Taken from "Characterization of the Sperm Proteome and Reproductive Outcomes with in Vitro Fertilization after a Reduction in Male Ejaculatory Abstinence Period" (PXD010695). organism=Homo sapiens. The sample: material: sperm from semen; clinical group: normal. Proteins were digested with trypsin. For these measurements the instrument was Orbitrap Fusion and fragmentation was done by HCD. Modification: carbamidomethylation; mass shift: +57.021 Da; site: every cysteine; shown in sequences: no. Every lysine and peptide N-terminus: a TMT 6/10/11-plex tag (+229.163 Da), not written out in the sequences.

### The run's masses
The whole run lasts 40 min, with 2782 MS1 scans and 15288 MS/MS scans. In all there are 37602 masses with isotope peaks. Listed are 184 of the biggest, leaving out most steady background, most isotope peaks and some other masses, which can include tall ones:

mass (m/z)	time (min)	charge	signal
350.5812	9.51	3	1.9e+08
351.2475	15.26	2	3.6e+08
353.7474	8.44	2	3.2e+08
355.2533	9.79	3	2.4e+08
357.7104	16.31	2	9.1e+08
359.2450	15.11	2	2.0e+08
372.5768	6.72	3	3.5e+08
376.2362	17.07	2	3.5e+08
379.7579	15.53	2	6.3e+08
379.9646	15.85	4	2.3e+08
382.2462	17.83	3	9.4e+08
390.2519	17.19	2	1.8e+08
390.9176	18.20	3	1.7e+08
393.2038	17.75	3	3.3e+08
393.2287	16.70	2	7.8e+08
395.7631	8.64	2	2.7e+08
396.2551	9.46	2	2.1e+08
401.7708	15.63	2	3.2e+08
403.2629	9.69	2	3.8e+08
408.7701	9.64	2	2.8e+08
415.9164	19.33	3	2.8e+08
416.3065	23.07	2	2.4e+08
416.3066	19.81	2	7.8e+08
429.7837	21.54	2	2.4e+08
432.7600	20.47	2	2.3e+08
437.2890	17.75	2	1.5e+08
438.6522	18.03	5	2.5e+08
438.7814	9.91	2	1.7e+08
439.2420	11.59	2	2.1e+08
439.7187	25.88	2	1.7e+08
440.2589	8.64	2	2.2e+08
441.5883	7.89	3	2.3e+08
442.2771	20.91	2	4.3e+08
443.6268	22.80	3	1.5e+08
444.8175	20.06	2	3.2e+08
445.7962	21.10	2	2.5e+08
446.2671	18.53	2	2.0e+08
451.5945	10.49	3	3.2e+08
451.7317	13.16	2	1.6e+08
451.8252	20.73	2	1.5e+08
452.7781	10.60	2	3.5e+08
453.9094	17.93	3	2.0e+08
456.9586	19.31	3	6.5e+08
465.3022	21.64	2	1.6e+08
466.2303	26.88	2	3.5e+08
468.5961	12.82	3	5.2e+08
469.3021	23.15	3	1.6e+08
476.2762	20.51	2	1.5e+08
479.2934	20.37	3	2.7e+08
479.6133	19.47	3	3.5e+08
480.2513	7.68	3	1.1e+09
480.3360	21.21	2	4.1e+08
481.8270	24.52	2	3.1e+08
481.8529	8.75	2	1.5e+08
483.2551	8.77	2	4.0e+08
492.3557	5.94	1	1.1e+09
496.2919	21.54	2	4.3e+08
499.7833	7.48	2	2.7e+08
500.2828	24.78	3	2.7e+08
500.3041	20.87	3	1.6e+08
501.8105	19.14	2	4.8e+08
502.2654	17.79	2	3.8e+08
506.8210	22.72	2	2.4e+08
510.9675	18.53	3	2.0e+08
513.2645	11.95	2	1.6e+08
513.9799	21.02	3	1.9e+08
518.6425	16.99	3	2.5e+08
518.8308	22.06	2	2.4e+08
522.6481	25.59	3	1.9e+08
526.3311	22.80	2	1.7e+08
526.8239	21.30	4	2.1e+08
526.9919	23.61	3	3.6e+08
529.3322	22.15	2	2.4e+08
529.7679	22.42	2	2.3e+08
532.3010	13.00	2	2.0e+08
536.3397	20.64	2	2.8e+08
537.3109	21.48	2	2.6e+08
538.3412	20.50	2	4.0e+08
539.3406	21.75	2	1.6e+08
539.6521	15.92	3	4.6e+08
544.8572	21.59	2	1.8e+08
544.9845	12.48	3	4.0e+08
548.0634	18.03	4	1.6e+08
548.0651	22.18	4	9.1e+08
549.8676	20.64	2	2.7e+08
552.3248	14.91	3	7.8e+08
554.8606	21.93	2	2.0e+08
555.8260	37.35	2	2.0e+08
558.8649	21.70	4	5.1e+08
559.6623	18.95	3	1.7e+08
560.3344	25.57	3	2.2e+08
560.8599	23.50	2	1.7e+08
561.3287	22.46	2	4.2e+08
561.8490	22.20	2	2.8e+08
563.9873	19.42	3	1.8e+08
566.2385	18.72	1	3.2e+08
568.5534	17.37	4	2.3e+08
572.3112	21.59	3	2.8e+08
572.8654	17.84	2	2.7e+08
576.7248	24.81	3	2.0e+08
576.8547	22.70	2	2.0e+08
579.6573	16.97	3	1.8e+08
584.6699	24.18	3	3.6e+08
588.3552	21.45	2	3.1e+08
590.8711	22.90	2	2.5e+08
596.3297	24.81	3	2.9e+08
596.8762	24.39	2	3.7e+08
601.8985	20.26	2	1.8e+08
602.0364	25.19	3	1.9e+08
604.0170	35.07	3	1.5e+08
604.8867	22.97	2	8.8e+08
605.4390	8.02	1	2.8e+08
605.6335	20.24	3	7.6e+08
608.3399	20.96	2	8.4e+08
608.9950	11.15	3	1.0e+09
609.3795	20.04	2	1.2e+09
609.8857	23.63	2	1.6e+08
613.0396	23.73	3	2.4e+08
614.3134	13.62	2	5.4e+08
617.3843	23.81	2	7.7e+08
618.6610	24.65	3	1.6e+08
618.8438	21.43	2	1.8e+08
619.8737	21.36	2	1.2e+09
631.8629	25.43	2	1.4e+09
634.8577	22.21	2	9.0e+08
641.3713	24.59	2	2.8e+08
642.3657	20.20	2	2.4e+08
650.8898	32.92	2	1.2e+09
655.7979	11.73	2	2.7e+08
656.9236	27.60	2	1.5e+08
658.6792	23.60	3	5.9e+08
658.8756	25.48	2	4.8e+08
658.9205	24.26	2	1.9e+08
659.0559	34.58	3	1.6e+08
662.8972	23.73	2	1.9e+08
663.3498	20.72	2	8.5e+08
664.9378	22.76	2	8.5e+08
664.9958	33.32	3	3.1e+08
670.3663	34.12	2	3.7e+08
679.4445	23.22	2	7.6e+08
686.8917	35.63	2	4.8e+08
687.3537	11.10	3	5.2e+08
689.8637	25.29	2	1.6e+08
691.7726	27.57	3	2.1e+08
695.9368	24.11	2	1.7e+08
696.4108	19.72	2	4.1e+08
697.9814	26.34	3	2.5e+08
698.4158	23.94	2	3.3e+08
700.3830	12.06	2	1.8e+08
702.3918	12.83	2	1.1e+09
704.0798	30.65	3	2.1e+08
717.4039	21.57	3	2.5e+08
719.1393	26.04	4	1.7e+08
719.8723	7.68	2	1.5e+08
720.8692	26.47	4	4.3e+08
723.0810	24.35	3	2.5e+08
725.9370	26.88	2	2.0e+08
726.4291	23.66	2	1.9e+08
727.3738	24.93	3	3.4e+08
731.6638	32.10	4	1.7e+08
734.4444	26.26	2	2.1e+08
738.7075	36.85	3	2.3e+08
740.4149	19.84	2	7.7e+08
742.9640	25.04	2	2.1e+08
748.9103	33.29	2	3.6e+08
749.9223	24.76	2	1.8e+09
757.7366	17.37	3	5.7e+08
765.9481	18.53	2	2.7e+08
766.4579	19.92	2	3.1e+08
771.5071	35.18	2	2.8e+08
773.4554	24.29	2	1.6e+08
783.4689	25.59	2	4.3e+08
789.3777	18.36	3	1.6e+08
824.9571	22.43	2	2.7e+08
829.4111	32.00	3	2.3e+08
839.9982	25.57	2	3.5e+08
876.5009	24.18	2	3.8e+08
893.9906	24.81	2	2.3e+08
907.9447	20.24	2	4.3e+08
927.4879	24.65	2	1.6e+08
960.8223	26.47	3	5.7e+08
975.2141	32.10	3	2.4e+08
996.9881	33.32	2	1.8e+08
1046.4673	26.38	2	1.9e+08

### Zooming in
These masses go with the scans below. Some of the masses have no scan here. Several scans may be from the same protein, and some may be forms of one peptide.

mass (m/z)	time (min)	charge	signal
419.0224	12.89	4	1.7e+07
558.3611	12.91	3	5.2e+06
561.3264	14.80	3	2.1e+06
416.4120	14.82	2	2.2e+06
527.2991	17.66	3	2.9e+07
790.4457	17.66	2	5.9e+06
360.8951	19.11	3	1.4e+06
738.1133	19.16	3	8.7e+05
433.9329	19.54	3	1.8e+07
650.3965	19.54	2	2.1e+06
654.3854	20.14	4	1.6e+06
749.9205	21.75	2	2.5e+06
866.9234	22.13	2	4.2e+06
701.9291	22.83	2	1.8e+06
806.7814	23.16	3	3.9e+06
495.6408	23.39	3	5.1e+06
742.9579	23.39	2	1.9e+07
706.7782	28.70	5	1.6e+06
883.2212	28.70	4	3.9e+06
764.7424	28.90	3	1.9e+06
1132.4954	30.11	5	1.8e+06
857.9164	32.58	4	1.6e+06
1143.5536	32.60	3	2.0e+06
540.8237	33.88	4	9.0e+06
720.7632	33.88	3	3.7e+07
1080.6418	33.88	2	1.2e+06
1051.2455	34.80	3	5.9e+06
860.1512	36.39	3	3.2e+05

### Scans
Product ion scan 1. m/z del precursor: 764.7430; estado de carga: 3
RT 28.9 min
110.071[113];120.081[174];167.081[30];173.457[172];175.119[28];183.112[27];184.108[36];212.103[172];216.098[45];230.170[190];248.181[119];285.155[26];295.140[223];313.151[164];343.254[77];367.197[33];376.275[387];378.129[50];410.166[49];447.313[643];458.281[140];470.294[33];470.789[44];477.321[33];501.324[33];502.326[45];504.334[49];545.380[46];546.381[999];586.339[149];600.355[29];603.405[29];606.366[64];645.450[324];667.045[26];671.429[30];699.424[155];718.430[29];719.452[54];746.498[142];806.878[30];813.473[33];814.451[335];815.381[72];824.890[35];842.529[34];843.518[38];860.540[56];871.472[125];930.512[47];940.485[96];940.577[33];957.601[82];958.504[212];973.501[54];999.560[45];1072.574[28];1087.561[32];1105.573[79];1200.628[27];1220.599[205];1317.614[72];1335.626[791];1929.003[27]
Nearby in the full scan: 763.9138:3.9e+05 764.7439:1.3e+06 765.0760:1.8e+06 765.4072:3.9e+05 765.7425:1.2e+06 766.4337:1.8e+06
Assignment: LDQLDGSFDDPNTVVAK - 99%
From: Protein Hook homolog 1 (HOOK1, Q9UJC3)
Matched peaks:
120.081 imm. F
184.108 internal-PN-CO
212.103 internal-PN
216.098 internal-NT
230.170 intact tag
295.140 internal-PNT-H2O
313.151 internal-PNT
343.254 b1
376.275 y1
378.129 internal-FDD
447.313 y2
458.281 b2
470.294 y7-H2O²⁺
470.789 y7-NH3²⁺
546.381 y3
586.339 b3
645.450 y4
671.429 a4
699.424 b4
746.498 y5
814.451 b5
842.529 y6-H2O
843.518 y6-NH3
860.540 y6
871.472 b6
930.512 a7
940.485 b7-H2O
957.601 y7
958.504 b7
1087.561 b8-H2O
1105.573 b8
1220.599 b9
1317.614 b10-H2O
1335.626 b10
Looks chimeric with: LPLMECVQM[+15.9949]TQDVQK, 3+, precursor 765.40. Ions: y2 504.334, y3 603.405, y4 718.430, b5 813.473, b6 973.501, b7 1072.574, b8 1200.628

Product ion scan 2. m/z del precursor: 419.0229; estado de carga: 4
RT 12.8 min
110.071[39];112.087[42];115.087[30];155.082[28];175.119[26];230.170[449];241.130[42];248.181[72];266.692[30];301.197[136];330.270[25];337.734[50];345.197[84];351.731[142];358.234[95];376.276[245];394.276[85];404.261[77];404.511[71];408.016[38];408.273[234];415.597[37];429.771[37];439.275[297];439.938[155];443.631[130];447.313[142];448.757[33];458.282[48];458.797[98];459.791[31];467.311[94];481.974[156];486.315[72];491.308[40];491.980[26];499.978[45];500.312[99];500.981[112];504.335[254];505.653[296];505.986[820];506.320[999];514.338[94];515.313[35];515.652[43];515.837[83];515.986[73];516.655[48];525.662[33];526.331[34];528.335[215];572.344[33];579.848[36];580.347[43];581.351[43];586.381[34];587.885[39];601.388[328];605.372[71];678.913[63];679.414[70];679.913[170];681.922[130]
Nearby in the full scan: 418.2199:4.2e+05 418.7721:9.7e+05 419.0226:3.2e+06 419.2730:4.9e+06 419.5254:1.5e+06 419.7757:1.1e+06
Assignment: DKITRPGAK - 99%
From: DnaJ homolog subfamily B member 11 (DNAJB11, Q9UBS4)
Matched peaks:
112.087 imm. R-NH3
230.170 intact tag
301.197 y4²⁺
345.197 b1
351.731 b2²⁺
358.234 b5³⁺
376.276 y1
408.273 b3²⁺
429.771 y6²⁺
443.631 y8³⁺
447.313 y2
458.797 b4²⁺
486.315 y7²⁺
504.335 y3
528.335 b5-NH3²⁺
601.388 y4
605.372 b7-NH3²⁺

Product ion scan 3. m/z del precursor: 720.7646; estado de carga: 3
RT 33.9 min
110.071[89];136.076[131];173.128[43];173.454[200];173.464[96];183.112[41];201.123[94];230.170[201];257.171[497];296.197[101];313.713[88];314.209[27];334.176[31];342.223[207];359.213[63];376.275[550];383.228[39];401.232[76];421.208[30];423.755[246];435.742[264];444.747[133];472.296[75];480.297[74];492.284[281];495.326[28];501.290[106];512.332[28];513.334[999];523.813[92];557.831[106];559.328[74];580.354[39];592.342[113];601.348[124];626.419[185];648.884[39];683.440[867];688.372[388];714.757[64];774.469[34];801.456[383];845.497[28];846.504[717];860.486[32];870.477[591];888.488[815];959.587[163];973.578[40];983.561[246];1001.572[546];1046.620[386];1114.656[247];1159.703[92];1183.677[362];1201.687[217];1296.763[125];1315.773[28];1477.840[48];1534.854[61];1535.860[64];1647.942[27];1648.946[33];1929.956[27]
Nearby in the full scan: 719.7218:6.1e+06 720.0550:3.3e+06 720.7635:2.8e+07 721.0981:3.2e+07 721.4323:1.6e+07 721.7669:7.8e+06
Assignment: ELSELSLLSLYGIHK - 99%
From: Prostatic acid phosphatase (ACP3, P15309)
Matched peaks:
110.071 imm. H
136.076 imm. Y
173.128 internal-LS-CO
183.112 internal-LS-H2O
201.123 internal-LS
230.170 intact tag
257.171 y2²⁺
296.197 internal-LSL-H2O
313.713 y3²⁺
314.209 internal-LSL
334.176 internal-LYG
342.223 y4²⁺
359.213 b1
376.275 y1
421.208 internal-SLYG
423.755 y5²⁺
472.296 b2
480.297 y6²⁺
495.326 y2-H2O
513.334 y2
523.813 y7²⁺
559.328 b3
580.354 y8²⁺
626.419 y3
683.440 y4
688.372 b4
714.757 prec-H2O³⁺
801.456 b5
846.504 y5
870.477 b6-H2O
888.488 b6
959.587 y6
973.578 a7
983.561 b7-H2O
1001.572 b7
1046.620 y7
1114.656 b8
1159.703 y8
1183.677 b9-H2O
1201.687 b9
1296.763 b10-H2O
1477.840 b11
1534.854 b12
1535.860 b12 M+1
1647.942 b13
1648.946 b13 M+1

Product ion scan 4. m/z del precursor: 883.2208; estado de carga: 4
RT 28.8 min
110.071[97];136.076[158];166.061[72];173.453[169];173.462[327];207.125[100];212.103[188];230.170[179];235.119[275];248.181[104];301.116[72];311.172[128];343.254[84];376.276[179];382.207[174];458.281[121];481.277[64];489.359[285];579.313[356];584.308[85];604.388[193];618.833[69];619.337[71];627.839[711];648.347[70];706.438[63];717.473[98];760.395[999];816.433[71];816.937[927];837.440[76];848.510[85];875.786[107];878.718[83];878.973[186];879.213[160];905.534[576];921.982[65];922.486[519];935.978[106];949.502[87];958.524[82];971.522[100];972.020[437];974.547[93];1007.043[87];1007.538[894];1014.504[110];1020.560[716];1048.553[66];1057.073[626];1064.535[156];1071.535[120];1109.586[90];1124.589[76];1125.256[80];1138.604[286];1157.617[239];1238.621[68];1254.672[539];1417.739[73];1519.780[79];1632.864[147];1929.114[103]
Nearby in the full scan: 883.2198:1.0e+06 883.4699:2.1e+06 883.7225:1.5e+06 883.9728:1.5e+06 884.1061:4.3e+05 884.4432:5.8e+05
Assignment: IDCVSKNEDIPNVAVYPHN[+0.9840]GMIDLK - 99%
From: Sodium/potassium-transporting ATPase subunit beta-3 (ATP1B3, P54709)
Matched peaks:
110.071 imm. H
136.076 imm. Y
207.125 internal-PH-CO
212.103 internal-PN
230.170 intact tag
235.119 internal-PH
311.172 internal-PNV
343.254 b1
376.276 y1
382.207 internal-PNVA
458.281 b2
481.277 internal-PNVAV
489.359 y2
579.313 y8²⁺
604.388 y3
618.833 y9-H2O²⁺
619.337 y9-H2O²⁺ M+1
627.839 y9²⁺
717.473 y4
760.395 b9²⁺
816.937 b10²⁺
837.440 b18³⁺
848.510 y5
875.786 b19³⁺
878.718 prec-H2O⁴⁺
878.973 prec-NH3⁴⁺
905.534 y6
922.486 b12²⁺
949.502 y15²⁺
971.522 y22³⁺
972.020 b13²⁺
1007.538 b14²⁺
1014.504 b23³⁺
1020.560 y7
1048.553 b15-NH3²⁺
1057.073 b15²⁺
1138.604 b16²⁺
1157.617 y8
1254.672 y9
1417.739 y10
1519.780 b9
1632.864 b10

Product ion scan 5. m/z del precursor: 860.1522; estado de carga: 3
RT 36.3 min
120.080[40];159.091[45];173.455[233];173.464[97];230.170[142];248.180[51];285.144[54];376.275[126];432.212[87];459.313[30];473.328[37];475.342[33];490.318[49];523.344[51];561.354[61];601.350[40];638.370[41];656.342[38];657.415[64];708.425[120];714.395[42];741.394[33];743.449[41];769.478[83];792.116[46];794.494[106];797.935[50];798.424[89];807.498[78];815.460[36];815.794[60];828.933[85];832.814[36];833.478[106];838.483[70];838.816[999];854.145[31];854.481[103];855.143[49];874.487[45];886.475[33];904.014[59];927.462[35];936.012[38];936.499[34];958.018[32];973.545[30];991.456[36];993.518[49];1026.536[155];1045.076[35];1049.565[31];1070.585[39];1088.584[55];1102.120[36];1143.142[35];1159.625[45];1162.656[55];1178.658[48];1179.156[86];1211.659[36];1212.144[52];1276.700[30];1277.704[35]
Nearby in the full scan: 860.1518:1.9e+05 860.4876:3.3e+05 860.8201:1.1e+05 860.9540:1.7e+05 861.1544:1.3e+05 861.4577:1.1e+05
Assignment: M[+15.9949]LQEDELRDAVLLVFANK - 90%
From: ADP-ribosylation factor 5 (ARF5, P84085)
Matched peaks:
120.080 imm. F
230.170 intact tag
376.275 y1
490.318 y2
561.354 y3
708.425 y4
794.494 y12²⁺
798.424 b5-CH4SO
807.498 y5
838.816 prec-CH4SO³⁺
854.145 prec-H2O³⁺
854.481 prec-NH3³⁺
886.475 b13²⁺
927.462 b6-CH4SO
936.012 b14²⁺
991.456 b6
1045.076 b16²⁺

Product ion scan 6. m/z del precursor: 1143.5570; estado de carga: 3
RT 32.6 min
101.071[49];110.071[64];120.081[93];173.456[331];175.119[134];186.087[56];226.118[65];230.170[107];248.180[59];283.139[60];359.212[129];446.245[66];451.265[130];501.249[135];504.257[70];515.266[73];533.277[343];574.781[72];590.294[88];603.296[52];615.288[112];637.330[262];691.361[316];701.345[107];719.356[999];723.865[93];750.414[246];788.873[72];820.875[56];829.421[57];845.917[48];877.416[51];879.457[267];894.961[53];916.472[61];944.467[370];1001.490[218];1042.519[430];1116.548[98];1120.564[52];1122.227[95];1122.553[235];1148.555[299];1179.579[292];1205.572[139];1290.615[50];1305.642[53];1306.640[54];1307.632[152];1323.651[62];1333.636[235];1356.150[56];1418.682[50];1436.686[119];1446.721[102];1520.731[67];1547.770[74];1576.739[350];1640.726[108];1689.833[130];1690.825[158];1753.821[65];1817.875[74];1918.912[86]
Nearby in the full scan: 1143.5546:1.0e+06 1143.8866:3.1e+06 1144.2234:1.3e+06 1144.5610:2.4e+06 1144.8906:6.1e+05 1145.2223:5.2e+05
Assignment: ESSWPQGFGQLTQLGM[+15.9949]EQHYELGEYIR - 99%
From: Prostatic acid phosphatase (ACP3, P15309)
Matched peaks:
101.071 imm. Q
110.071 imm. H
120.081 imm. F
175.119 y1
186.087 internal-QG
226.118 internal-PQ
230.170 intact tag
283.139 internal-PQG
359.212 b1
446.245 b2
451.265 y3
515.266 b3-H2O
533.277 b3
590.294 y9²⁺
615.288 internal-PQGFGQ
637.330 y5
691.361 a4
701.345 b4-H2O
719.356 b4
750.414 y6
788.873 y13-CH4SO²⁺
820.875 y13²⁺
877.416 y14²⁺
879.457 y7
916.472 a6
944.467 b6
1001.490 b7
1042.519 y8
1120.564 a8
1148.555 b8
1179.579 y9
1205.572 b9
1290.615 y10-NH3
1305.642 a10
1306.640 a10 M+1
1307.632 y10
1333.636 b10
1418.682 y11-H2O
1436.686 y11
1446.721 b11
1547.770 b12
1576.739 y13-CH4SO
1640.726 y13
1753.821 y14
1817.875 y15-CH4SO

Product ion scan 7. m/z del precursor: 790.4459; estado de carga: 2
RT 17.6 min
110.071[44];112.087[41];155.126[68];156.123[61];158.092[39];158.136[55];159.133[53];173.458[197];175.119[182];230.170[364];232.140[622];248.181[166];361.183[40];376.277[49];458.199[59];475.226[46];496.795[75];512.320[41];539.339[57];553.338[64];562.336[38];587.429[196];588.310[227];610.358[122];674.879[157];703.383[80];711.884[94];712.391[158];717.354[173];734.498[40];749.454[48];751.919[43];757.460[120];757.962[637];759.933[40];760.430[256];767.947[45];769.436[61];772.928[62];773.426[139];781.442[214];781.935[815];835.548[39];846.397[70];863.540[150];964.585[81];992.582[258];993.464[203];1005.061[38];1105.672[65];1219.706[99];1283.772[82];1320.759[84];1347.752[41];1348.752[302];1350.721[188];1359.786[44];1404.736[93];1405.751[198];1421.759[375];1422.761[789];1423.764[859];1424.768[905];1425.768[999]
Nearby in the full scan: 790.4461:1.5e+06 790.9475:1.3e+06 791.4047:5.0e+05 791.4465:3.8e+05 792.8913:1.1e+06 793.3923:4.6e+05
Assignment: KFEEINEGR - 99%
From: Spermatogenesis-associated protein 31D1 (SPATA31D1, Q6ZQQ2) (or a close relative)
Matched peaks:
112.087 imm. R-NH3
158.092 y1-NH3
175.119 y1
230.170 intact tag
232.140 y2
361.183 y3
458.199 y4-NH3
475.226 y4
496.795 b4²⁺
553.338 b5²⁺
587.429 b1
588.310 y5
610.358 b6²⁺
674.879 b7²⁺
703.383 b8²⁺
717.354 y6
734.498 b2
781.442 prec-H2O²⁺
781.935 prec-NH3²⁺
835.548 a3
846.397 y7
863.540 b3
964.585 a4
992.582 b4
993.464 y8
1105.672 b5
1219.706 b6
1320.759 a7
1348.752 b7

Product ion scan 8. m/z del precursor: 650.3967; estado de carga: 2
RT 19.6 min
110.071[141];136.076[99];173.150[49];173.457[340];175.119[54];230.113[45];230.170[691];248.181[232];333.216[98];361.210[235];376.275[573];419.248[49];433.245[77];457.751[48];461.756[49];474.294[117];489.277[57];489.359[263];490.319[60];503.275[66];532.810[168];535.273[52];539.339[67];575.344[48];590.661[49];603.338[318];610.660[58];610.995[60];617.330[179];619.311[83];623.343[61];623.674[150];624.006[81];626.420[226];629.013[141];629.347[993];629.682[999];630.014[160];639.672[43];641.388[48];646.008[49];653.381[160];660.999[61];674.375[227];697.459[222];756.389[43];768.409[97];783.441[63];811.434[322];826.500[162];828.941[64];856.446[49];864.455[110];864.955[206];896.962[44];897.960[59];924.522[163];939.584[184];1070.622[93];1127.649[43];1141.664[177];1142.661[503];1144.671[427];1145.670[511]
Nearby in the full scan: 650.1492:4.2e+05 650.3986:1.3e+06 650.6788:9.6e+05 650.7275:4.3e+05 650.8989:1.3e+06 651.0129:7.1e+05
Assignment: MLEAHIK - 99%
From: Spermatogenesis-associated protein 31D1 (SPATA31D1, Q6ZQQ2) (or a close relative)
Matched peaks:
110.071 imm. H
230.170 intact tag
333.216 a1
361.210 b1
376.275 y1
474.294 b2
489.359 y2
575.344 a3
603.338 b3
626.420 y3
641.388 prec-H2O²⁺
674.375 b4
697.459 y4
783.441 a5
811.434 b5
826.500 y5
924.522 b6
939.584 y6

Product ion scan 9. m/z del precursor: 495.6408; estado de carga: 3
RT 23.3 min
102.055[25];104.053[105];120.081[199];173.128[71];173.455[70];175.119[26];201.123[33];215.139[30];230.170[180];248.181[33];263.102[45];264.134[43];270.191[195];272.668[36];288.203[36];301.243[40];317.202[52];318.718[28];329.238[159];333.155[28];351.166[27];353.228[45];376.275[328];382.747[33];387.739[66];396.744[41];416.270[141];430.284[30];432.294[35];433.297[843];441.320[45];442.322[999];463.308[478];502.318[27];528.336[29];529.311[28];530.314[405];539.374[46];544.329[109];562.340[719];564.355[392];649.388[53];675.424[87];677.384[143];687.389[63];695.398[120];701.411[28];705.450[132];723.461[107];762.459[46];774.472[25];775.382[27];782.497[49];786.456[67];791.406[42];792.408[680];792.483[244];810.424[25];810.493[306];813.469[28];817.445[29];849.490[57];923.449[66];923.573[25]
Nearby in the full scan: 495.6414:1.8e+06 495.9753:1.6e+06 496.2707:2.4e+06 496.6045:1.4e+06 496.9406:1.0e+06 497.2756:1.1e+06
Assignment: VLPPSSLEGK - 99%
From: T-complex protein 11 homolog (TCP11, Q8WWU5)
Matched peaks:
102.055 imm. E
173.128 internal-SL-CO
201.123 internal-SL
230.170 intact tag
272.668 y3-H2O²⁺
301.243 a1
329.238 b1
376.275 y1
416.270 y2-NH3
433.297 y2
442.322 b2
539.374 b3
544.329 y3-H2O
562.340 y3
675.424 y4
705.450 b5-H2O
723.461 b5
762.459 y5
782.497 a6
792.483 b6-H2O
810.493 b6
849.490 y6
923.573 b7
Looks chimeric with: SVNFDMTSK, 3+, precursor 496.27. Ions: y2 463.308, b3 530.314, y3 564.355, b4 677.384, y4 695.398, b5 792.408, y5 810.424, b6 923.449

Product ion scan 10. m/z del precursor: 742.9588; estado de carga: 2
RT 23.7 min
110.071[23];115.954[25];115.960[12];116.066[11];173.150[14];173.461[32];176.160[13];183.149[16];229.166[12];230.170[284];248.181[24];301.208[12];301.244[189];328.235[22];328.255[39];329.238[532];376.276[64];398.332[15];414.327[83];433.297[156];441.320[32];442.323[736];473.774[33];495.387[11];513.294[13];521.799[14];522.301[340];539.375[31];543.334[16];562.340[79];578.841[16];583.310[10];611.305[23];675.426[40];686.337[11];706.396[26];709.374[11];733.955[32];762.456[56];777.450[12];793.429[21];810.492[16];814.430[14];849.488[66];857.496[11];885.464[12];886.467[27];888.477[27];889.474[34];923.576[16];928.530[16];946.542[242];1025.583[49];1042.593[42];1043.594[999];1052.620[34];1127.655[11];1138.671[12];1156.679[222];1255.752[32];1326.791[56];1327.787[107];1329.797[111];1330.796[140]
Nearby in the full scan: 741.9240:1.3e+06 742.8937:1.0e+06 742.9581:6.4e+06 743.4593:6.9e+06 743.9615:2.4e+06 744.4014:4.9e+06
The same neutral mass as scan 9, at another charge and at about the same time. Shared peaks include that scan's b6, b7, y1, y2, y3, y4, y5 and y6.
Assignment: VLPPSSLEGK - 99%
From: T-complex protein 11 homolog (TCP11, Q8WWU5)
Matched peaks:
230.170 intact tag
301.244 a1
329.238 b1
376.276 y1
414.327 a2
433.297 y2
442.323 b2
473.774 y7²⁺
513.294 y8-H2O²⁺
522.301 y8²⁺
539.375 b3
562.340 y3
578.841 y9²⁺
611.305 internal-PPSSLE
675.426 y4
733.955 prec-H2O²⁺
762.456 y5
810.492 b6
849.488 y6
923.576 b7
928.530 y7-H2O
946.542 y7
1025.583 y8-H2O
1043.594 y8
1052.620 b8
1138.671 y9-H2O
1156.679 y9

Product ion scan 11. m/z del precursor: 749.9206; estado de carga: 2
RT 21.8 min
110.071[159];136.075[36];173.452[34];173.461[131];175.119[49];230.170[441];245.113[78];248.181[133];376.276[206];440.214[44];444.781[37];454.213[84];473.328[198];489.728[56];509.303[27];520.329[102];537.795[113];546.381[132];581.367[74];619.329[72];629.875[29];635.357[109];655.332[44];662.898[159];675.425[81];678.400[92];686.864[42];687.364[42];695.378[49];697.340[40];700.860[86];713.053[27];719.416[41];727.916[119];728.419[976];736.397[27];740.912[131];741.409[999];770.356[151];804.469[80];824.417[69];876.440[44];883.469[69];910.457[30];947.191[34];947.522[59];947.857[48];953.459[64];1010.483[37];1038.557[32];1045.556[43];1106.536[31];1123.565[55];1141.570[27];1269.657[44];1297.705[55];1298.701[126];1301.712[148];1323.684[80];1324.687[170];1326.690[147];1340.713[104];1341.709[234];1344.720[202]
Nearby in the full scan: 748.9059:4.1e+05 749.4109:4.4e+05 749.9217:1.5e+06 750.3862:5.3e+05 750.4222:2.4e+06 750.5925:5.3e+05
Assignment: CYLASEGLK - 90%
From: C-type lectin domain family 3 member A (CLEC3A, O75596)
Matched peaks:
136.075 imm. Y
230.170 intact tag
376.276 y1
546.381 y3
675.425 y4
740.912 prec-H2O²⁺
741.409 prec-NH3²⁺
824.417 b5
953.459 b6
1010.483 b7
1123.565 b8

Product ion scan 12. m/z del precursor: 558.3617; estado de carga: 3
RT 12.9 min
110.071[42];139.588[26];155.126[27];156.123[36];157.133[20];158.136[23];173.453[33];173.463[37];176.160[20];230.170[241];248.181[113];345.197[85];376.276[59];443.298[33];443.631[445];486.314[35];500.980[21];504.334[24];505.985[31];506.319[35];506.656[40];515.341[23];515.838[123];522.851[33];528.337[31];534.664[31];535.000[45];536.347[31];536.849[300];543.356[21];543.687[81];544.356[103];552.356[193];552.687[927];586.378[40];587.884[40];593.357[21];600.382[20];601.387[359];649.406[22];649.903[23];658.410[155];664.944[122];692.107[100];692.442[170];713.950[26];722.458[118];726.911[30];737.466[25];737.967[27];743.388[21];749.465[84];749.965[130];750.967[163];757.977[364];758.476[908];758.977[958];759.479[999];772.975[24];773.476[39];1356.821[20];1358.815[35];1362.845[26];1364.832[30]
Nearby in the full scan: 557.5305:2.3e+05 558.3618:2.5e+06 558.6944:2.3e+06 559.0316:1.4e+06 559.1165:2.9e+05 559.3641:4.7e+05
The same neutral mass as scan 2, in a different charge state and at about the same time. The peaks in common include scan 2's b1, y1, y3, y4, y7²⁺ and y8³⁺.
Assignment: DKITRPGAK - 99%
From: DnaJ homolog subfamily B member 11 (DNAJB11, Q9UBS4)
Matched peaks:
230.170 intact tag
345.197 b1
376.276 y1
443.631 y8³⁺
486.314 y7²⁺
504.334 y3
528.337 b5-NH3²⁺
536.849 b5²⁺
552.356 prec-H2O³⁺
552.687 prec-NH3³⁺
601.387 y4
649.406 b8²⁺
649.903 b8²⁺ M+1
664.944 y8²⁺

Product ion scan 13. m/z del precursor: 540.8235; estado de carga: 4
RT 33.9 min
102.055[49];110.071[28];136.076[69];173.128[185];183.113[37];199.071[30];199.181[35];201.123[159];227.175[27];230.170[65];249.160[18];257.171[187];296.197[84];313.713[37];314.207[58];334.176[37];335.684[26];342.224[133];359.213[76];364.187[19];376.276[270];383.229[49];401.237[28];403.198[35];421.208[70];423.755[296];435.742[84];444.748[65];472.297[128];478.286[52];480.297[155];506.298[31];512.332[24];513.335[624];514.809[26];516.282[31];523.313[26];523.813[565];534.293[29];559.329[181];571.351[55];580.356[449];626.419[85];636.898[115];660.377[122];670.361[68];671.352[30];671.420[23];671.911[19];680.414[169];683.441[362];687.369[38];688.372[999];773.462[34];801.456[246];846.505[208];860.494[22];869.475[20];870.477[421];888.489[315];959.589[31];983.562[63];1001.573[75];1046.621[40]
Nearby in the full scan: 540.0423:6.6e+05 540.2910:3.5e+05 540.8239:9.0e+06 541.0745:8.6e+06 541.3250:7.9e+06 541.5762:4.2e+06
The same neutral mass as scan 3, in a different charge state and at about the same time. Recurring here: that scan's y4²⁺, y5, y5²⁺, y6, y6²⁺, y7, y7²⁺ and y8²⁺.
Assignment: ELSELSLLSLYGIHK - 99%
From: Prostatic acid phosphatase (ACP3, P15309)
Matched peaks:
102.055 imm. E
110.071 imm. H
136.076 imm. Y
173.128 internal-LS-CO
183.113 internal-LS-H2O
199.181 internal-LL-CO
201.123 internal-LS
227.175 internal-LL
230.170 intact tag
257.171 y2²⁺
296.197 internal-LSL-H2O
313.713 y3²⁺
314.207 internal-LSL
334.176 internal-LYG
342.224 y4²⁺
359.213 b1
364.187 internal-SLY
376.276 y1
401.237 internal-SLLS
421.208 internal-SLYG
423.755 y5²⁺
472.297 b2
480.297 y6²⁺
513.335 y2
514.809 y7-H2O²⁺
523.813 y7²⁺
559.329 b3
571.351 y8-H2O²⁺
580.356 y8²⁺
626.419 y3
636.898 y9²⁺
660.377 a4
670.361 b4-H2O
680.414 y10²⁺
683.441 y4
688.372 b4
773.462 a5
801.456 b5
846.505 y5
860.494 a6
870.477 b6-H2O
888.489 b6
959.589 y6
983.562 b7-H2O
1001.573 b7
1046.621 y7

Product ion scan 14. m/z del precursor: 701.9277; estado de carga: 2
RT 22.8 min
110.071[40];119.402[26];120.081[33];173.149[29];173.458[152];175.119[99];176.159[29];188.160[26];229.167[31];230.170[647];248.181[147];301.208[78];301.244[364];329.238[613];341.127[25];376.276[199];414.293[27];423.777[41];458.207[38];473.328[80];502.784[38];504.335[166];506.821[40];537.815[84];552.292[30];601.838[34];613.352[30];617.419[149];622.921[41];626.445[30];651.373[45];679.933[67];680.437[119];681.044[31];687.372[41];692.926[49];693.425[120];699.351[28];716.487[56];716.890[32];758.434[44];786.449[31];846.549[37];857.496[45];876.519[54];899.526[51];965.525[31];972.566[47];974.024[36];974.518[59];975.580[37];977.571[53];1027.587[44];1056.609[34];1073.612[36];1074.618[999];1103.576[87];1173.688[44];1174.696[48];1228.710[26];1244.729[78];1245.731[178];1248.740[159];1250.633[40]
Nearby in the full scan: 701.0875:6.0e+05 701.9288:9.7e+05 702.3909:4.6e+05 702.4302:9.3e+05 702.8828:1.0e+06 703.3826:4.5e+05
Assignment: VPTCVLQK - 99%
From: Spermatogenesis-associated protein 31D1 (SPATA31D1, Q6ZQQ2)
Matched peaks:
230.170 intact tag
301.244 a1
329.238 b1
376.276 y1
458.207 internal-PTCV
504.335 y2
537.815 y7²⁺
617.419 y3
687.372 b4
692.926 prec-H2O²⁺
693.425 prec-NH3²⁺
699.351 internal-PTCVLQ
716.487 y4
786.449 b5
876.519 y5
899.526 b6
977.571 y6
1027.587 b7
1056.609 y7-H2O
1074.618 y7

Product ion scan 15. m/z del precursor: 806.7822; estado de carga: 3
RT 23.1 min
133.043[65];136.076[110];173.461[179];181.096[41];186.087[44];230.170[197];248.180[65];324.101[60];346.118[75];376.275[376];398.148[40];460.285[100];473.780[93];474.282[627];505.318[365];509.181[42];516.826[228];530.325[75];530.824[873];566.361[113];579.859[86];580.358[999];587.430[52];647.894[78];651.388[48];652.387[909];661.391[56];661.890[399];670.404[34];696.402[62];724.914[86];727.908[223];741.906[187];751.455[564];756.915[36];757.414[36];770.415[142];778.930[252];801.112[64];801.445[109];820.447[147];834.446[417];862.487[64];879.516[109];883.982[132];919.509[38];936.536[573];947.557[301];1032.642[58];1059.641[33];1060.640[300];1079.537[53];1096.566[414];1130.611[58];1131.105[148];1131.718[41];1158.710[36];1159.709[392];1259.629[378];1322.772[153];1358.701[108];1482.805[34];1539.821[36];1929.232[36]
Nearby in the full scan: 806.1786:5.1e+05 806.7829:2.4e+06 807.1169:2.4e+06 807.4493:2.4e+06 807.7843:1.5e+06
Assignment: KSSGEIVYCGQVFEK - 99%
From: Large ribosomal subunit protein eL20 (RPL18A, Q02543)
Matched peaks:
133.043 imm. C(cam)
136.076 imm. Y
186.087 internal-GQ
230.170 intact tag
324.101 internal-YC
346.118 internal-CGQ
376.275 y1
474.282 b5²⁺
505.318 y2
509.181 internal-YCGQ
530.824 b6²⁺
580.358 b7²⁺
587.430 b1
652.387 y3
661.890 b8²⁺
741.906 b9²⁺
751.455 y4
770.415 b10²⁺
801.112 prec-NH3³⁺
801.445 prec-NH3³⁺ M+1
834.446 b11²⁺
862.487 y5-NH3
879.516 y5
883.982 b12²⁺
919.509 y6-NH3
936.536 y6
947.557 b5
1032.642 a6
1060.640 b6
1079.537 y7-NH3
1096.566 y7
1131.718 a7
1159.709 b7
1259.629 y8
1322.772 b8
1358.701 y9
1482.805 b9
1539.821 b10

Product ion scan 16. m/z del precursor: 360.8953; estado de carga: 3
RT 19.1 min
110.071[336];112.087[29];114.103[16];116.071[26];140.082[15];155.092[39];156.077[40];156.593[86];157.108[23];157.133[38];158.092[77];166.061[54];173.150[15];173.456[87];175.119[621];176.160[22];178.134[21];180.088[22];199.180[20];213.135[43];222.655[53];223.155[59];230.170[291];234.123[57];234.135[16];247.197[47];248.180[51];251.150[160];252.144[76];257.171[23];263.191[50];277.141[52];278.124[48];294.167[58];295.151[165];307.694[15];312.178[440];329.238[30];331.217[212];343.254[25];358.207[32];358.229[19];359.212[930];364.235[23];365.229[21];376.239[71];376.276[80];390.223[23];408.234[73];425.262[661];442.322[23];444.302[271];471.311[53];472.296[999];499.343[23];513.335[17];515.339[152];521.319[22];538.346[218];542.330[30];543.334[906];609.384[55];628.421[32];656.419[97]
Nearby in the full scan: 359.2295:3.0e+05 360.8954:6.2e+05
Assignment: EIAILHR - 50%; alternatively EIALLHR - 50%
From: Calcium homeostasis modulator protein 4 (CALHM4, Q5JW98) (or a close relative)
Matched peaks, assuming the first:
110.071 imm. H
112.087 imm. R-NH3
156.593 y2²⁺
157.108 y1-H2O
158.092 y1-NH3
175.119 y1
213.135 y3²⁺
223.155 internal-LH-CO
230.170 intact tag
251.150 internal-LH
294.167 y2-H2O
295.151 y2-NH3
312.178 y2
331.217 a1
359.212 b1
364.235 internal-ILH
408.234 y3-NH3
425.262 y3
444.302 a2
472.296 b2
515.339 a3
521.319 y4-NH3
538.346 y4
543.334 b3
609.384 y5
628.421 a4
656.419 b4

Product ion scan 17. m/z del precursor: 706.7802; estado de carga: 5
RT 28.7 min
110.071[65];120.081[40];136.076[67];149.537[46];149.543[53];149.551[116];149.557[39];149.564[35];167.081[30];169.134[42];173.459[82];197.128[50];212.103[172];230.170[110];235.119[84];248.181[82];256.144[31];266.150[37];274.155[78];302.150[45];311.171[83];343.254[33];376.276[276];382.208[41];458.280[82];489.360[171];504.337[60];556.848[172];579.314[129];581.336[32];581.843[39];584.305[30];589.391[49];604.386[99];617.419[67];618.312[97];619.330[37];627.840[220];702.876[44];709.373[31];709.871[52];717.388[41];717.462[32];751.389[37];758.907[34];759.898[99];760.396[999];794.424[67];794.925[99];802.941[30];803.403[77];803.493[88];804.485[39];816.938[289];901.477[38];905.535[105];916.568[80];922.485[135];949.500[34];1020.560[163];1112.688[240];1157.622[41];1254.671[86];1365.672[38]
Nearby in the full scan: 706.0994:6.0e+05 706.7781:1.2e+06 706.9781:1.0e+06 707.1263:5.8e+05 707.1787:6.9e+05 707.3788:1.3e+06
The same neutral mass as scan 4, at another charge and at about the same time. Shared peaks include that scan's y3, y6, y7, y8, y8²⁺, y9, y9²⁺ and y15²⁺.
Assignment: IDCVSKNEDIPNVAVYPHN[+0.9840]GMIDLK - 99%
From: Sodium/potassium-transporting ATPase subunit beta-3 (ATP1B3, P54709)
Matched peaks:
110.071 imm. H
136.076 imm. Y
212.103 internal-PN
230.170 intact tag
235.119 internal-PH
311.171 internal-PNV
343.254 b1
376.276 y1
382.208 internal-PNVA
458.280 b2
489.360 y2
579.314 y8²⁺
581.336 b6²⁺
581.843 b6²⁺ M+1
604.386 y3
618.312 b3
619.330 y9-NH3²⁺
627.840 y9²⁺
702.876 b8²⁺
709.373 y10²⁺
709.871 y10²⁺ M+1
751.389 b9-H2O²⁺
758.907 y11²⁺
760.396 b9²⁺
794.424 y12²⁺
794.925 y12²⁺ M+1
816.938 b10²⁺
905.535 y6
922.485 b12²⁺
949.500 y15²⁺
1020.560 y7
1157.622 y8
1254.671 y9

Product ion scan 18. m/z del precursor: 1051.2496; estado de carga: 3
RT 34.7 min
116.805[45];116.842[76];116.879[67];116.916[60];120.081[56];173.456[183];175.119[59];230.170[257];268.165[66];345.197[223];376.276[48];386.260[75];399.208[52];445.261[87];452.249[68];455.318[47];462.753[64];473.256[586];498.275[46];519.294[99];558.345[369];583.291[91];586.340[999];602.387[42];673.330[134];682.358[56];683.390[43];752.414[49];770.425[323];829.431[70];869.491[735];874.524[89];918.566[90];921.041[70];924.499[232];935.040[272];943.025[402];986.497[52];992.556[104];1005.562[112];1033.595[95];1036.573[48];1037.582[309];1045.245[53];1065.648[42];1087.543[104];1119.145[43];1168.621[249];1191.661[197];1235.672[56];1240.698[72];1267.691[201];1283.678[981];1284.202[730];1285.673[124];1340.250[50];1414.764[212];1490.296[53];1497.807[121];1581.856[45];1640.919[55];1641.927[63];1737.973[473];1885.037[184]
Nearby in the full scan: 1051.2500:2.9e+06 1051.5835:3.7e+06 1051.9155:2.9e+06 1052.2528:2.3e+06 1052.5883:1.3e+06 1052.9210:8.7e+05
Assignment: DQIPSPGLMVFPKPVTALEYTFSR - 99%
From: Sodium/potassium-transporting ATPase subunit beta-3 (ATP1B3, P54709)
Matched peaks:
120.081 imm. F
175.119 y1
230.170 intact tag
268.165 internal-PGL
345.197 b1
399.208 internal-PGLM
445.261 a2
452.249 internal-PSPGL
455.318 internal-PK
473.256 b2
498.275 internal-PGLMV
558.345 a3
583.291 internal-PSPGLM
586.340 b3
602.387 internal-FPK
673.330 y5
683.390 b4
752.414 b5-H2O
770.425 b5
869.491 y13²⁺
924.499 b7
935.040 b13²⁺
943.025 y14²⁺
986.497 y8
992.556 y15²⁺
1037.582 b8
1045.245 prec-H2O³⁺
1087.543 y9
1119.145 b17²⁺
1168.621 b9
1191.661 y19²⁺
1267.691 b10
1340.250 y22²⁺
1414.764 b11
1640.919 y12
1641.927 y12 M+1
1737.973 y13
1885.037 y14

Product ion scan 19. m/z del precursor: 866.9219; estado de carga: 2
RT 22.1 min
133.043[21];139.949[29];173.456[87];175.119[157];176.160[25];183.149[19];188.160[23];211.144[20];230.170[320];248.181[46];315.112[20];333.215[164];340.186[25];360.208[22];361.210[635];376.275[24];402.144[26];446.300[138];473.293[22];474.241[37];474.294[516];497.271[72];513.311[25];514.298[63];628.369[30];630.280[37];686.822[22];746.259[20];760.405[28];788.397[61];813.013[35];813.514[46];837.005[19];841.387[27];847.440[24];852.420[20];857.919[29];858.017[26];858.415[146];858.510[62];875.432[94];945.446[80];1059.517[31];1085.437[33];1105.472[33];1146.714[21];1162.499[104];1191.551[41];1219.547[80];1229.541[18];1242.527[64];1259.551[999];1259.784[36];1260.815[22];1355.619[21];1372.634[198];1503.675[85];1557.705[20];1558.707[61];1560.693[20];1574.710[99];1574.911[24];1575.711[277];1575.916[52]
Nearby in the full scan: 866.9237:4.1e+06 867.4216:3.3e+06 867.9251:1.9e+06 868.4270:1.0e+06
Assignment: MLPGCSPSCPLER - 99%
From: Prostatic acid phosphatase (ACP3, P15309)
Matched peaks:
133.043 imm. C(cam)
175.119 y1
183.149 internal-LP-CO
211.144 internal-LP
230.170 intact tag
315.112 internal-PGC
333.215 a1
340.186 internal-PLE
361.210 b1
402.144 internal-PGCS
446.300 a2
474.294 b2
497.271 y4-NH3
514.298 y4
628.369 b4
630.280 y11²⁺
686.822 y12²⁺
760.405 a5
788.397 b5
841.387 y7-NH3
847.440 a6
857.919 prec-H2O²⁺
858.415 y7
875.432 b6
945.446 y8
1059.517 b8
1105.472 y9
1162.499 y10
1191.551 a9
1219.547 b9
1242.527 y11-NH3
1259.551 y11
1355.619 y12-NH3
1372.634 y12

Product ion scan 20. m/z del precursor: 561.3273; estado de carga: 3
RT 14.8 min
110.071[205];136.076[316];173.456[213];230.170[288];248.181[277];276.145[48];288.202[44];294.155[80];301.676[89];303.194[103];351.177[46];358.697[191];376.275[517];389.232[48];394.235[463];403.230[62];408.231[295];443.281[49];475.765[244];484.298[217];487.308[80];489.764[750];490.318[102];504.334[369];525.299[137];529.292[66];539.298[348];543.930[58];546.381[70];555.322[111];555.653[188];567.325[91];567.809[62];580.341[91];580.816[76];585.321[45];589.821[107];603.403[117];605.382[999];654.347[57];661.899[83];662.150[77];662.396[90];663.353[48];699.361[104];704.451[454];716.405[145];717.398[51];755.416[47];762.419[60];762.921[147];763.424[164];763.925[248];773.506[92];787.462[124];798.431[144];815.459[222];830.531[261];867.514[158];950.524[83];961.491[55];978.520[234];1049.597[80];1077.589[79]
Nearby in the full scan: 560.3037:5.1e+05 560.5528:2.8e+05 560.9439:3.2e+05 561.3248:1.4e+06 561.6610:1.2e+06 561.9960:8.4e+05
Assignment: RSENVYVTQK - 99%
From: Translin-associated factor X-interacting protein 1 (TSNAXIP1, Q2TAA8)
Matched peaks:
136.076 imm. Y
230.170 intact tag
301.676 b3²⁺
303.194 y3²⁺
358.697 b4²⁺
376.275 y1
408.231 b5²⁺
487.308 y2-NH3
489.764 b6²⁺
504.334 y2
539.298 b7²⁺
555.322 prec-H2O³⁺
555.653 prec-NH3³⁺
580.816 b8-H2O²⁺
585.321 b3-NH3
589.821 b8²⁺
605.382 y3
699.361 b4-NH3
704.451 y4
787.462 a5
798.431 b5-NH3
815.459 b5
867.514 y5
950.524 a6
961.491 b6-NH3
978.520 b6
1049.597 a7
1077.589 b7

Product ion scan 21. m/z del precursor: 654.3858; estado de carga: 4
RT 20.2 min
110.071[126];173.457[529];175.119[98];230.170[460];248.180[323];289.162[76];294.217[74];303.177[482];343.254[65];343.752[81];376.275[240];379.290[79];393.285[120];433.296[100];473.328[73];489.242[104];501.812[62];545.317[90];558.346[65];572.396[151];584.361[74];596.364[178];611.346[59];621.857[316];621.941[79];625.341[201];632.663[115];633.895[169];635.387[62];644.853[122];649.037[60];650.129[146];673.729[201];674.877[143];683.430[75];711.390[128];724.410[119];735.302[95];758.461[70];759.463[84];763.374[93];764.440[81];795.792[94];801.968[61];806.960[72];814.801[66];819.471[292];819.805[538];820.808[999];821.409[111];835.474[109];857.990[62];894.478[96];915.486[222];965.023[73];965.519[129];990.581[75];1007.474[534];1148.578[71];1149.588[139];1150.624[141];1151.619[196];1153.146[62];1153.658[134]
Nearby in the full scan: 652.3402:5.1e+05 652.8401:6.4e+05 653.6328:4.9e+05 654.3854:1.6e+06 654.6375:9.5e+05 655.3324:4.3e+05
Assignment: KVVGCSCVVVKDYGK - 99%
From: Small ribosomal subunit protein eS12 (RPS12, P25398)
Matched peaks:
230.170 intact tag
294.217 b1²⁺
343.752 b2²⁺
376.275 y1
393.285 b3²⁺
433.296 y2
501.812 b5²⁺
584.361 y6²⁺
596.364 y3
625.341 b7²⁺
633.895 y7²⁺
635.387 b11³⁺
650.129 prec-NH3⁴⁺
673.729 b12³⁺
674.877 b8²⁺
683.430 y8²⁺
711.390 y4
724.410 b9²⁺
806.960 y10²⁺
915.486 y12²⁺
965.023 y13²⁺
965.519 y13²⁺ M+1

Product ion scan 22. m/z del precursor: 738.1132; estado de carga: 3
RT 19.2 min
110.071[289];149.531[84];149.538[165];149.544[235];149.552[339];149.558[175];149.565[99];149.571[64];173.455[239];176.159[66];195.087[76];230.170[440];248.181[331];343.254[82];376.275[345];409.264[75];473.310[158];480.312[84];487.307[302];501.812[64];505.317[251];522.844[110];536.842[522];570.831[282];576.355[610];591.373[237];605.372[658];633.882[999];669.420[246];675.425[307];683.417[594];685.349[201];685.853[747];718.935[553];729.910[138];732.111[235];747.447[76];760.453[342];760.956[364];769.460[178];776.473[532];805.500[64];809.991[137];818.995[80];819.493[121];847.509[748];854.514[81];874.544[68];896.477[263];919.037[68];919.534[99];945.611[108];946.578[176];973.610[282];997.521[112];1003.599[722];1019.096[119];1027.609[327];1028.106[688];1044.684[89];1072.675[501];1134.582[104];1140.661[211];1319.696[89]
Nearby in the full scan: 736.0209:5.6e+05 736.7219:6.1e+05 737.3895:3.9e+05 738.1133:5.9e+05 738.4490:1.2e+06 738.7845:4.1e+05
Assignment: TKEGVVHGVATVAEK - 99%
From: Alpha-synuclein (SNCA, P37840)
Matched peaks:
110.071 imm. H
195.087 internal-HG
230.170 intact tag
376.275 y1
409.264 b3²⁺
487.307 b5²⁺
505.317 y2
536.842 b6²⁺
570.831 y9²⁺
576.355 y3
605.372 b7²⁺
633.882 b8²⁺
675.425 y4
683.417 b9²⁺
718.935 b10²⁺
732.111 prec-H2O³⁺
760.453 b11-H2O²⁺
760.956 b11-H2O²⁺ M+1
769.460 b11²⁺
776.473 y5
809.991 b12-H2O²⁺
818.995 b12²⁺
819.493 b12²⁺ M+1
847.509 y6
854.514 b13²⁺
874.544 b4
919.037 b14²⁺
919.534 b14²⁺ M+1
945.611 a5
946.578 y7
973.610 b5
1003.599 y8
1044.684 a6
1072.675 b6
1140.661 y9

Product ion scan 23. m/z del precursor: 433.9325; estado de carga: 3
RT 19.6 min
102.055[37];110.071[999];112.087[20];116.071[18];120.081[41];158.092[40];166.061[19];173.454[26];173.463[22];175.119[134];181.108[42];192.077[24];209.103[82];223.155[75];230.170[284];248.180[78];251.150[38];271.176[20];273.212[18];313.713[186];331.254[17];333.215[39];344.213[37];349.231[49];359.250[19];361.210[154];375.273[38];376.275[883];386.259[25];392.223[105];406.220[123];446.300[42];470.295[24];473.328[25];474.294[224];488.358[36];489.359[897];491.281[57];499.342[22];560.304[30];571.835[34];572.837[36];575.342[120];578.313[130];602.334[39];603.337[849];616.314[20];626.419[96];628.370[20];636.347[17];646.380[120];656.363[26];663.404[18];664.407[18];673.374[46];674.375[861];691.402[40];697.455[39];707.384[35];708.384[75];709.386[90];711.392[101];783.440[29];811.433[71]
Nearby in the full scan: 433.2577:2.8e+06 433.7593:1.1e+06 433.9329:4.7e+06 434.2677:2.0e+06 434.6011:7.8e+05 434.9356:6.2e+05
Same neutral mass as scan 8, at another charge and at about the same time. Shared peaks include that scan's b2, b3, b4, b5, y1, y2, y3 and y4.
Assignment: MLEAHIK - 99%
From: Spermatogenesis-associated protein 31D1 (SPATA31D1, Q6ZQQ2) (or a close relative)
Matched peaks:
102.055 imm. E
110.071 imm. H
181.108 internal-AH-CO
209.103 internal-AH
223.155 internal-HI-CO
230.170 intact tag
251.150 internal-HI
313.713 y3²⁺
333.215 a1
349.231 y4²⁺
359.250 y1-NH3
361.210 b1
376.275 y1
406.220 b5²⁺
446.300 a2
470.295 y6²⁺
474.294 b2
489.359 y2
575.342 a3
603.337 b3
626.419 y3
646.380 a4
656.363 b4-H2O
674.375 b4
697.455 y4
783.440 a5
811.433 b5

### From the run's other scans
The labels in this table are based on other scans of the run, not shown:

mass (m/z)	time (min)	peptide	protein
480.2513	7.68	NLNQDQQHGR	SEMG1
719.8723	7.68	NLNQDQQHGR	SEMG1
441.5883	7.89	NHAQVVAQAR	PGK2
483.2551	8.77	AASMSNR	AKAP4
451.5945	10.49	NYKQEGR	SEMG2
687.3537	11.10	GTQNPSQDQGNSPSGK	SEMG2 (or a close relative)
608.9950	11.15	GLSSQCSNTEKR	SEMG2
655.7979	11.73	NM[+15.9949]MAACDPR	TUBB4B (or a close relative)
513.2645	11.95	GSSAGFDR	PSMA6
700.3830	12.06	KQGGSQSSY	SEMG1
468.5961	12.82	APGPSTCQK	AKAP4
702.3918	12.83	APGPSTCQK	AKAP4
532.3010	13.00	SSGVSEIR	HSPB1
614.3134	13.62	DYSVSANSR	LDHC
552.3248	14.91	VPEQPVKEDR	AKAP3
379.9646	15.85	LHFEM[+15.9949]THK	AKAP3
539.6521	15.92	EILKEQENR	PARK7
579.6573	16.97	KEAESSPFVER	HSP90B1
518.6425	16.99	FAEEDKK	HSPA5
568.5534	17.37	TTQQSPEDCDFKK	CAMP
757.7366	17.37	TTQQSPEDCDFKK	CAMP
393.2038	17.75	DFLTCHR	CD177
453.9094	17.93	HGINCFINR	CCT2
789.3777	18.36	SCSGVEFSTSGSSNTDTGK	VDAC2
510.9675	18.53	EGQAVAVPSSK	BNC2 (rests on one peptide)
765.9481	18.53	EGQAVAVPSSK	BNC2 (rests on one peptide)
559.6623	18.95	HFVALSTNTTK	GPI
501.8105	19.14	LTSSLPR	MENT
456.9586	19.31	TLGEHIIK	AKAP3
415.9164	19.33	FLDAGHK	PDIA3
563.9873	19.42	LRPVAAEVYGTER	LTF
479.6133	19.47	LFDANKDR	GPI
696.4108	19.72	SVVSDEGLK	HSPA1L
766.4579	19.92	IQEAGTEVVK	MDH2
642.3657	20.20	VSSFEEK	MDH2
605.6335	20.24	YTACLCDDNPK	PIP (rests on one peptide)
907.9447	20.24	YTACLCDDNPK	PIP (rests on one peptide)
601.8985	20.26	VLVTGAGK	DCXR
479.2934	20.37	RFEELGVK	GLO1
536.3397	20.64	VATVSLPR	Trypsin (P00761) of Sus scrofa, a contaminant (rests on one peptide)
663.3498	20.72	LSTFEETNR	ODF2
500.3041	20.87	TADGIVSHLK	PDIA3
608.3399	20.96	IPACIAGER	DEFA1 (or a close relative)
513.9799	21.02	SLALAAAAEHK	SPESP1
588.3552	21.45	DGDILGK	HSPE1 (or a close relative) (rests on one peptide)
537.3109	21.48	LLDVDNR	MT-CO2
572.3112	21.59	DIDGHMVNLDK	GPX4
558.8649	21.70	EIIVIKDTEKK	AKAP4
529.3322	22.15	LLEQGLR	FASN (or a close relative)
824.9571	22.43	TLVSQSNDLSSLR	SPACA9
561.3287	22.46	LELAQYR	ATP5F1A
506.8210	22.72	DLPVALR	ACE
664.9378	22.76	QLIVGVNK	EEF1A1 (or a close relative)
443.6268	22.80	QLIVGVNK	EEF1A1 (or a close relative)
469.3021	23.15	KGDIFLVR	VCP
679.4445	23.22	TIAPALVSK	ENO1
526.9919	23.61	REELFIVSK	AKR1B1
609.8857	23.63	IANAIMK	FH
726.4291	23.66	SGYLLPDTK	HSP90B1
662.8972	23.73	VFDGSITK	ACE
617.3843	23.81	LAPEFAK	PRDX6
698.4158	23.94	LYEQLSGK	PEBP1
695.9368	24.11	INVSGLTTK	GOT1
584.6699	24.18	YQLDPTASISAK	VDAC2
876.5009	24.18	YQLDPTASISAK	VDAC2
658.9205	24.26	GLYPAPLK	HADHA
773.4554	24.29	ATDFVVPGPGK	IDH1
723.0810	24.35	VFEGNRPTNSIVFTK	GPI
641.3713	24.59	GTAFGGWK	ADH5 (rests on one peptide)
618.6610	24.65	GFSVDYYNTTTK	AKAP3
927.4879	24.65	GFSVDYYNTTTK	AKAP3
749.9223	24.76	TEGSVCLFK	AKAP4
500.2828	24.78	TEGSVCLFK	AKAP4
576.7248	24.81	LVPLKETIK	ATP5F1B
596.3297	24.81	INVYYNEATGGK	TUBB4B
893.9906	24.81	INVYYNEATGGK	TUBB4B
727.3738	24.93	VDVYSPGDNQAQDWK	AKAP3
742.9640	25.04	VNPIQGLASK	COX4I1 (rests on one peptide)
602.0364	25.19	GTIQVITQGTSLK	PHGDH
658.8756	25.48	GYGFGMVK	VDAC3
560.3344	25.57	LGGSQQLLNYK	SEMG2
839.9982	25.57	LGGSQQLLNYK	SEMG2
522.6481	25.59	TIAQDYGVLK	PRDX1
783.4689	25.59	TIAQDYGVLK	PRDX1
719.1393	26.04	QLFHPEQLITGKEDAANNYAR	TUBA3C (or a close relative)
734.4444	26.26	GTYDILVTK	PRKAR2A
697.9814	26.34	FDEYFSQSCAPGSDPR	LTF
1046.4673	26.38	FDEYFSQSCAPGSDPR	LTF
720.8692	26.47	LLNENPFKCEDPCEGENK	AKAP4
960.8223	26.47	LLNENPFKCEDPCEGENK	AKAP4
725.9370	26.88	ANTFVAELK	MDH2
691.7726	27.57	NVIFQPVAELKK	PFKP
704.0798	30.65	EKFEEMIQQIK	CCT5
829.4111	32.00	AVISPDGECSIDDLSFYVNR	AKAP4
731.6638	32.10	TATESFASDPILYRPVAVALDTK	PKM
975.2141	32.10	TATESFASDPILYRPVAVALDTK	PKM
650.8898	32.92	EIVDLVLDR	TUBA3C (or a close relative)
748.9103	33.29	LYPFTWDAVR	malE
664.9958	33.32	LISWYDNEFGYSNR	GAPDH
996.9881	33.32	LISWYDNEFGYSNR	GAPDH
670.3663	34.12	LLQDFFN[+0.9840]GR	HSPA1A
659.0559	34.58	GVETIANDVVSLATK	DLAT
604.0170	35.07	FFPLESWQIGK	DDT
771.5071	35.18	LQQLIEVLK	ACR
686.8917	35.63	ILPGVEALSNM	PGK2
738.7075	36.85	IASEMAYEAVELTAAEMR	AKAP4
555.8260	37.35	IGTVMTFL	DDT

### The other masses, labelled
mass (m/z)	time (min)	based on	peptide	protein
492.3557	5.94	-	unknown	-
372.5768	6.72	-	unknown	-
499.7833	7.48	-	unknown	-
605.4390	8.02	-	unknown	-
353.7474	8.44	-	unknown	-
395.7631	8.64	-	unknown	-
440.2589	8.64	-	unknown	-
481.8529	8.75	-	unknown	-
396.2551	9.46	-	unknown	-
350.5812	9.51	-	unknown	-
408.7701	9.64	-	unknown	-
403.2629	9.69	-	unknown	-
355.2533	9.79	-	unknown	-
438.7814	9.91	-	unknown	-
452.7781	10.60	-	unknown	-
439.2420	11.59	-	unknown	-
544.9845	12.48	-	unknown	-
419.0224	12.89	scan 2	DKITRPGAK	DNAJB11
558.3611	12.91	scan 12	DKITRPGAK	DNAJB11
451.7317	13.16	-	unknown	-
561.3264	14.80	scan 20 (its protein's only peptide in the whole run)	RSENVYVTQK	TSNAXIP1 (rests on one peptide)
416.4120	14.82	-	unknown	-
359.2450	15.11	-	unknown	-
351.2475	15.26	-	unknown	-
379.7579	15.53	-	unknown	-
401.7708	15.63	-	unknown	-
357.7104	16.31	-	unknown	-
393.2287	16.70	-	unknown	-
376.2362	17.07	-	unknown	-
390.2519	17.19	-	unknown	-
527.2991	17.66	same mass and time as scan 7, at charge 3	KFEEINEGR	SPATA31D1 (or a close relative)
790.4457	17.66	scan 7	KFEEINEGR	SPATA31D1 (or a close relative)
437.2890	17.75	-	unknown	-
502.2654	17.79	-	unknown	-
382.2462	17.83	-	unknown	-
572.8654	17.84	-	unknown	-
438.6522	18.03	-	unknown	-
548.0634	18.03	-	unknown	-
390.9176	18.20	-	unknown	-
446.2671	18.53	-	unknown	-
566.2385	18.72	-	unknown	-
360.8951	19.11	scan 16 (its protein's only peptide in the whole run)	EIAILHR (I or L uncertain)	CALHM4 (or a close relative) (rests on one peptide)
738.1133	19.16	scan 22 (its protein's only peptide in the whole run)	TKEGVVHGVATVAEK	SNCA (rests on one peptide)
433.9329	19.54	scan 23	MLEAHIK	SPATA31D1 (or a close relative)
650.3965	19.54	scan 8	MLEAHIK	SPATA31D1 (or a close relative)
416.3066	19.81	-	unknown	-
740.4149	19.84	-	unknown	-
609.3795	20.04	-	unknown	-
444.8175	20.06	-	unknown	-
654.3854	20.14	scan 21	KVVGCSCVVVKDYGK	RPS12
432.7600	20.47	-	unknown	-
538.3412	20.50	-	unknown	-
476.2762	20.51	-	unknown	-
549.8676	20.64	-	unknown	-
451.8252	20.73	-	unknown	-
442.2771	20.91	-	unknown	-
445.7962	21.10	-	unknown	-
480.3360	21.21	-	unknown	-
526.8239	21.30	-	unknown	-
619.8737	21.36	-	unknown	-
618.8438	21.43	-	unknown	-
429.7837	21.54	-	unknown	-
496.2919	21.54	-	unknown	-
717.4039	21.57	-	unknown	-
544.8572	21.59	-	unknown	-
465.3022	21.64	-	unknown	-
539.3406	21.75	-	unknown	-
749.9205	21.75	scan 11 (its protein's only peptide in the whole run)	CYLASEGLK	CLEC3A (rests on one peptide)
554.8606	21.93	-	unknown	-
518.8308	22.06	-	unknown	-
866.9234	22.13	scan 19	MLPGCSPSCPLER	ACP3
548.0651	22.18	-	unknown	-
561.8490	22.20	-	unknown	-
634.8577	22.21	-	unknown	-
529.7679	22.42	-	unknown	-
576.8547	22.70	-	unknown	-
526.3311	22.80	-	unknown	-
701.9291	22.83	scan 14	VPTCVLQK	SPATA31D1
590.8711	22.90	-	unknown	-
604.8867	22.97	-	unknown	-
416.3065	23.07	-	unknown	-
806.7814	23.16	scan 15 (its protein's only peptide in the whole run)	KSSGEIVYCGQVFEK	RPL18A (rests on one peptide)
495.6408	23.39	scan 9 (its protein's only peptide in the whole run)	VLPPSSLEGK	TCP11 (rests on one peptide)
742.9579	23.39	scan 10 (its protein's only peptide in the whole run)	VLPPSSLEGK	TCP11 (rests on one peptide)
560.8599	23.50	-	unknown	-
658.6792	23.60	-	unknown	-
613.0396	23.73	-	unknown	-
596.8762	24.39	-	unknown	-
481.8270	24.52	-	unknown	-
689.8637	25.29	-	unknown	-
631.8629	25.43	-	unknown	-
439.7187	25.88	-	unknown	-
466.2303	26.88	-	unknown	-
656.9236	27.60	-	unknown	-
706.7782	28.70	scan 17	IDCVSKNEDIPNVAVYPHN[+0.9840]GMIDLK	ATP1B3
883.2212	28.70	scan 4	IDCVSKNEDIPNVAVYPHN[+0.9840]GMIDLK	ATP1B3
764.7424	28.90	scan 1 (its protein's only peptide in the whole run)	LDQLDGSFDDPNTVVAK	HOOK1 (rests on one peptide)
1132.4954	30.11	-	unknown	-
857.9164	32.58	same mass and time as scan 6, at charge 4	ESSWPQGFGQLTQLGM[+15.9949]EQHYELGEYIR	ACP3
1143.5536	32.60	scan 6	ESSWPQGFGQLTQLGM[+15.9949]EQHYELGEYIR	ACP3
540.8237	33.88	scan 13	ELSELSLLSLYGIHK	ACP3
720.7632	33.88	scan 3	ELSELSLLSLYGIHK	ACP3
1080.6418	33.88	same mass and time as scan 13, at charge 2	ELSELSLLSLYGIHK	ACP3
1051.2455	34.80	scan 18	DQIPSPGLMVFPKPVTALEYTFSR	ATP1B3
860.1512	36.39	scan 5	M[+15.9949]LQEDELRDAVLLVFANK	ARF5

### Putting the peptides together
- Scans 3, 6, 13 and 19: 3 peptides of Prostatic acid phosphatase (ACP3, P15309). These scans cover residues 60-86, 237-251 and 343-355 of its 386 residues.
- Scans 4, 17 and 18: 2 peptides of Sodium/potassium-transporting ATPase subunit beta-3 (ATP1B3, P54709). These scans cover residues 74-97 and 189-213 of its 279 residues.
- Scans 7, 8, 14 and 23: 3 peptides of Spermatogenesis-associated protein 31D1 (SPATA31D1, Q6ZQQ2). These scans cover residues 837-845, 902-908 and 1274-1281 of its 1576 residues. 2 of the peptides could also come from a close relative.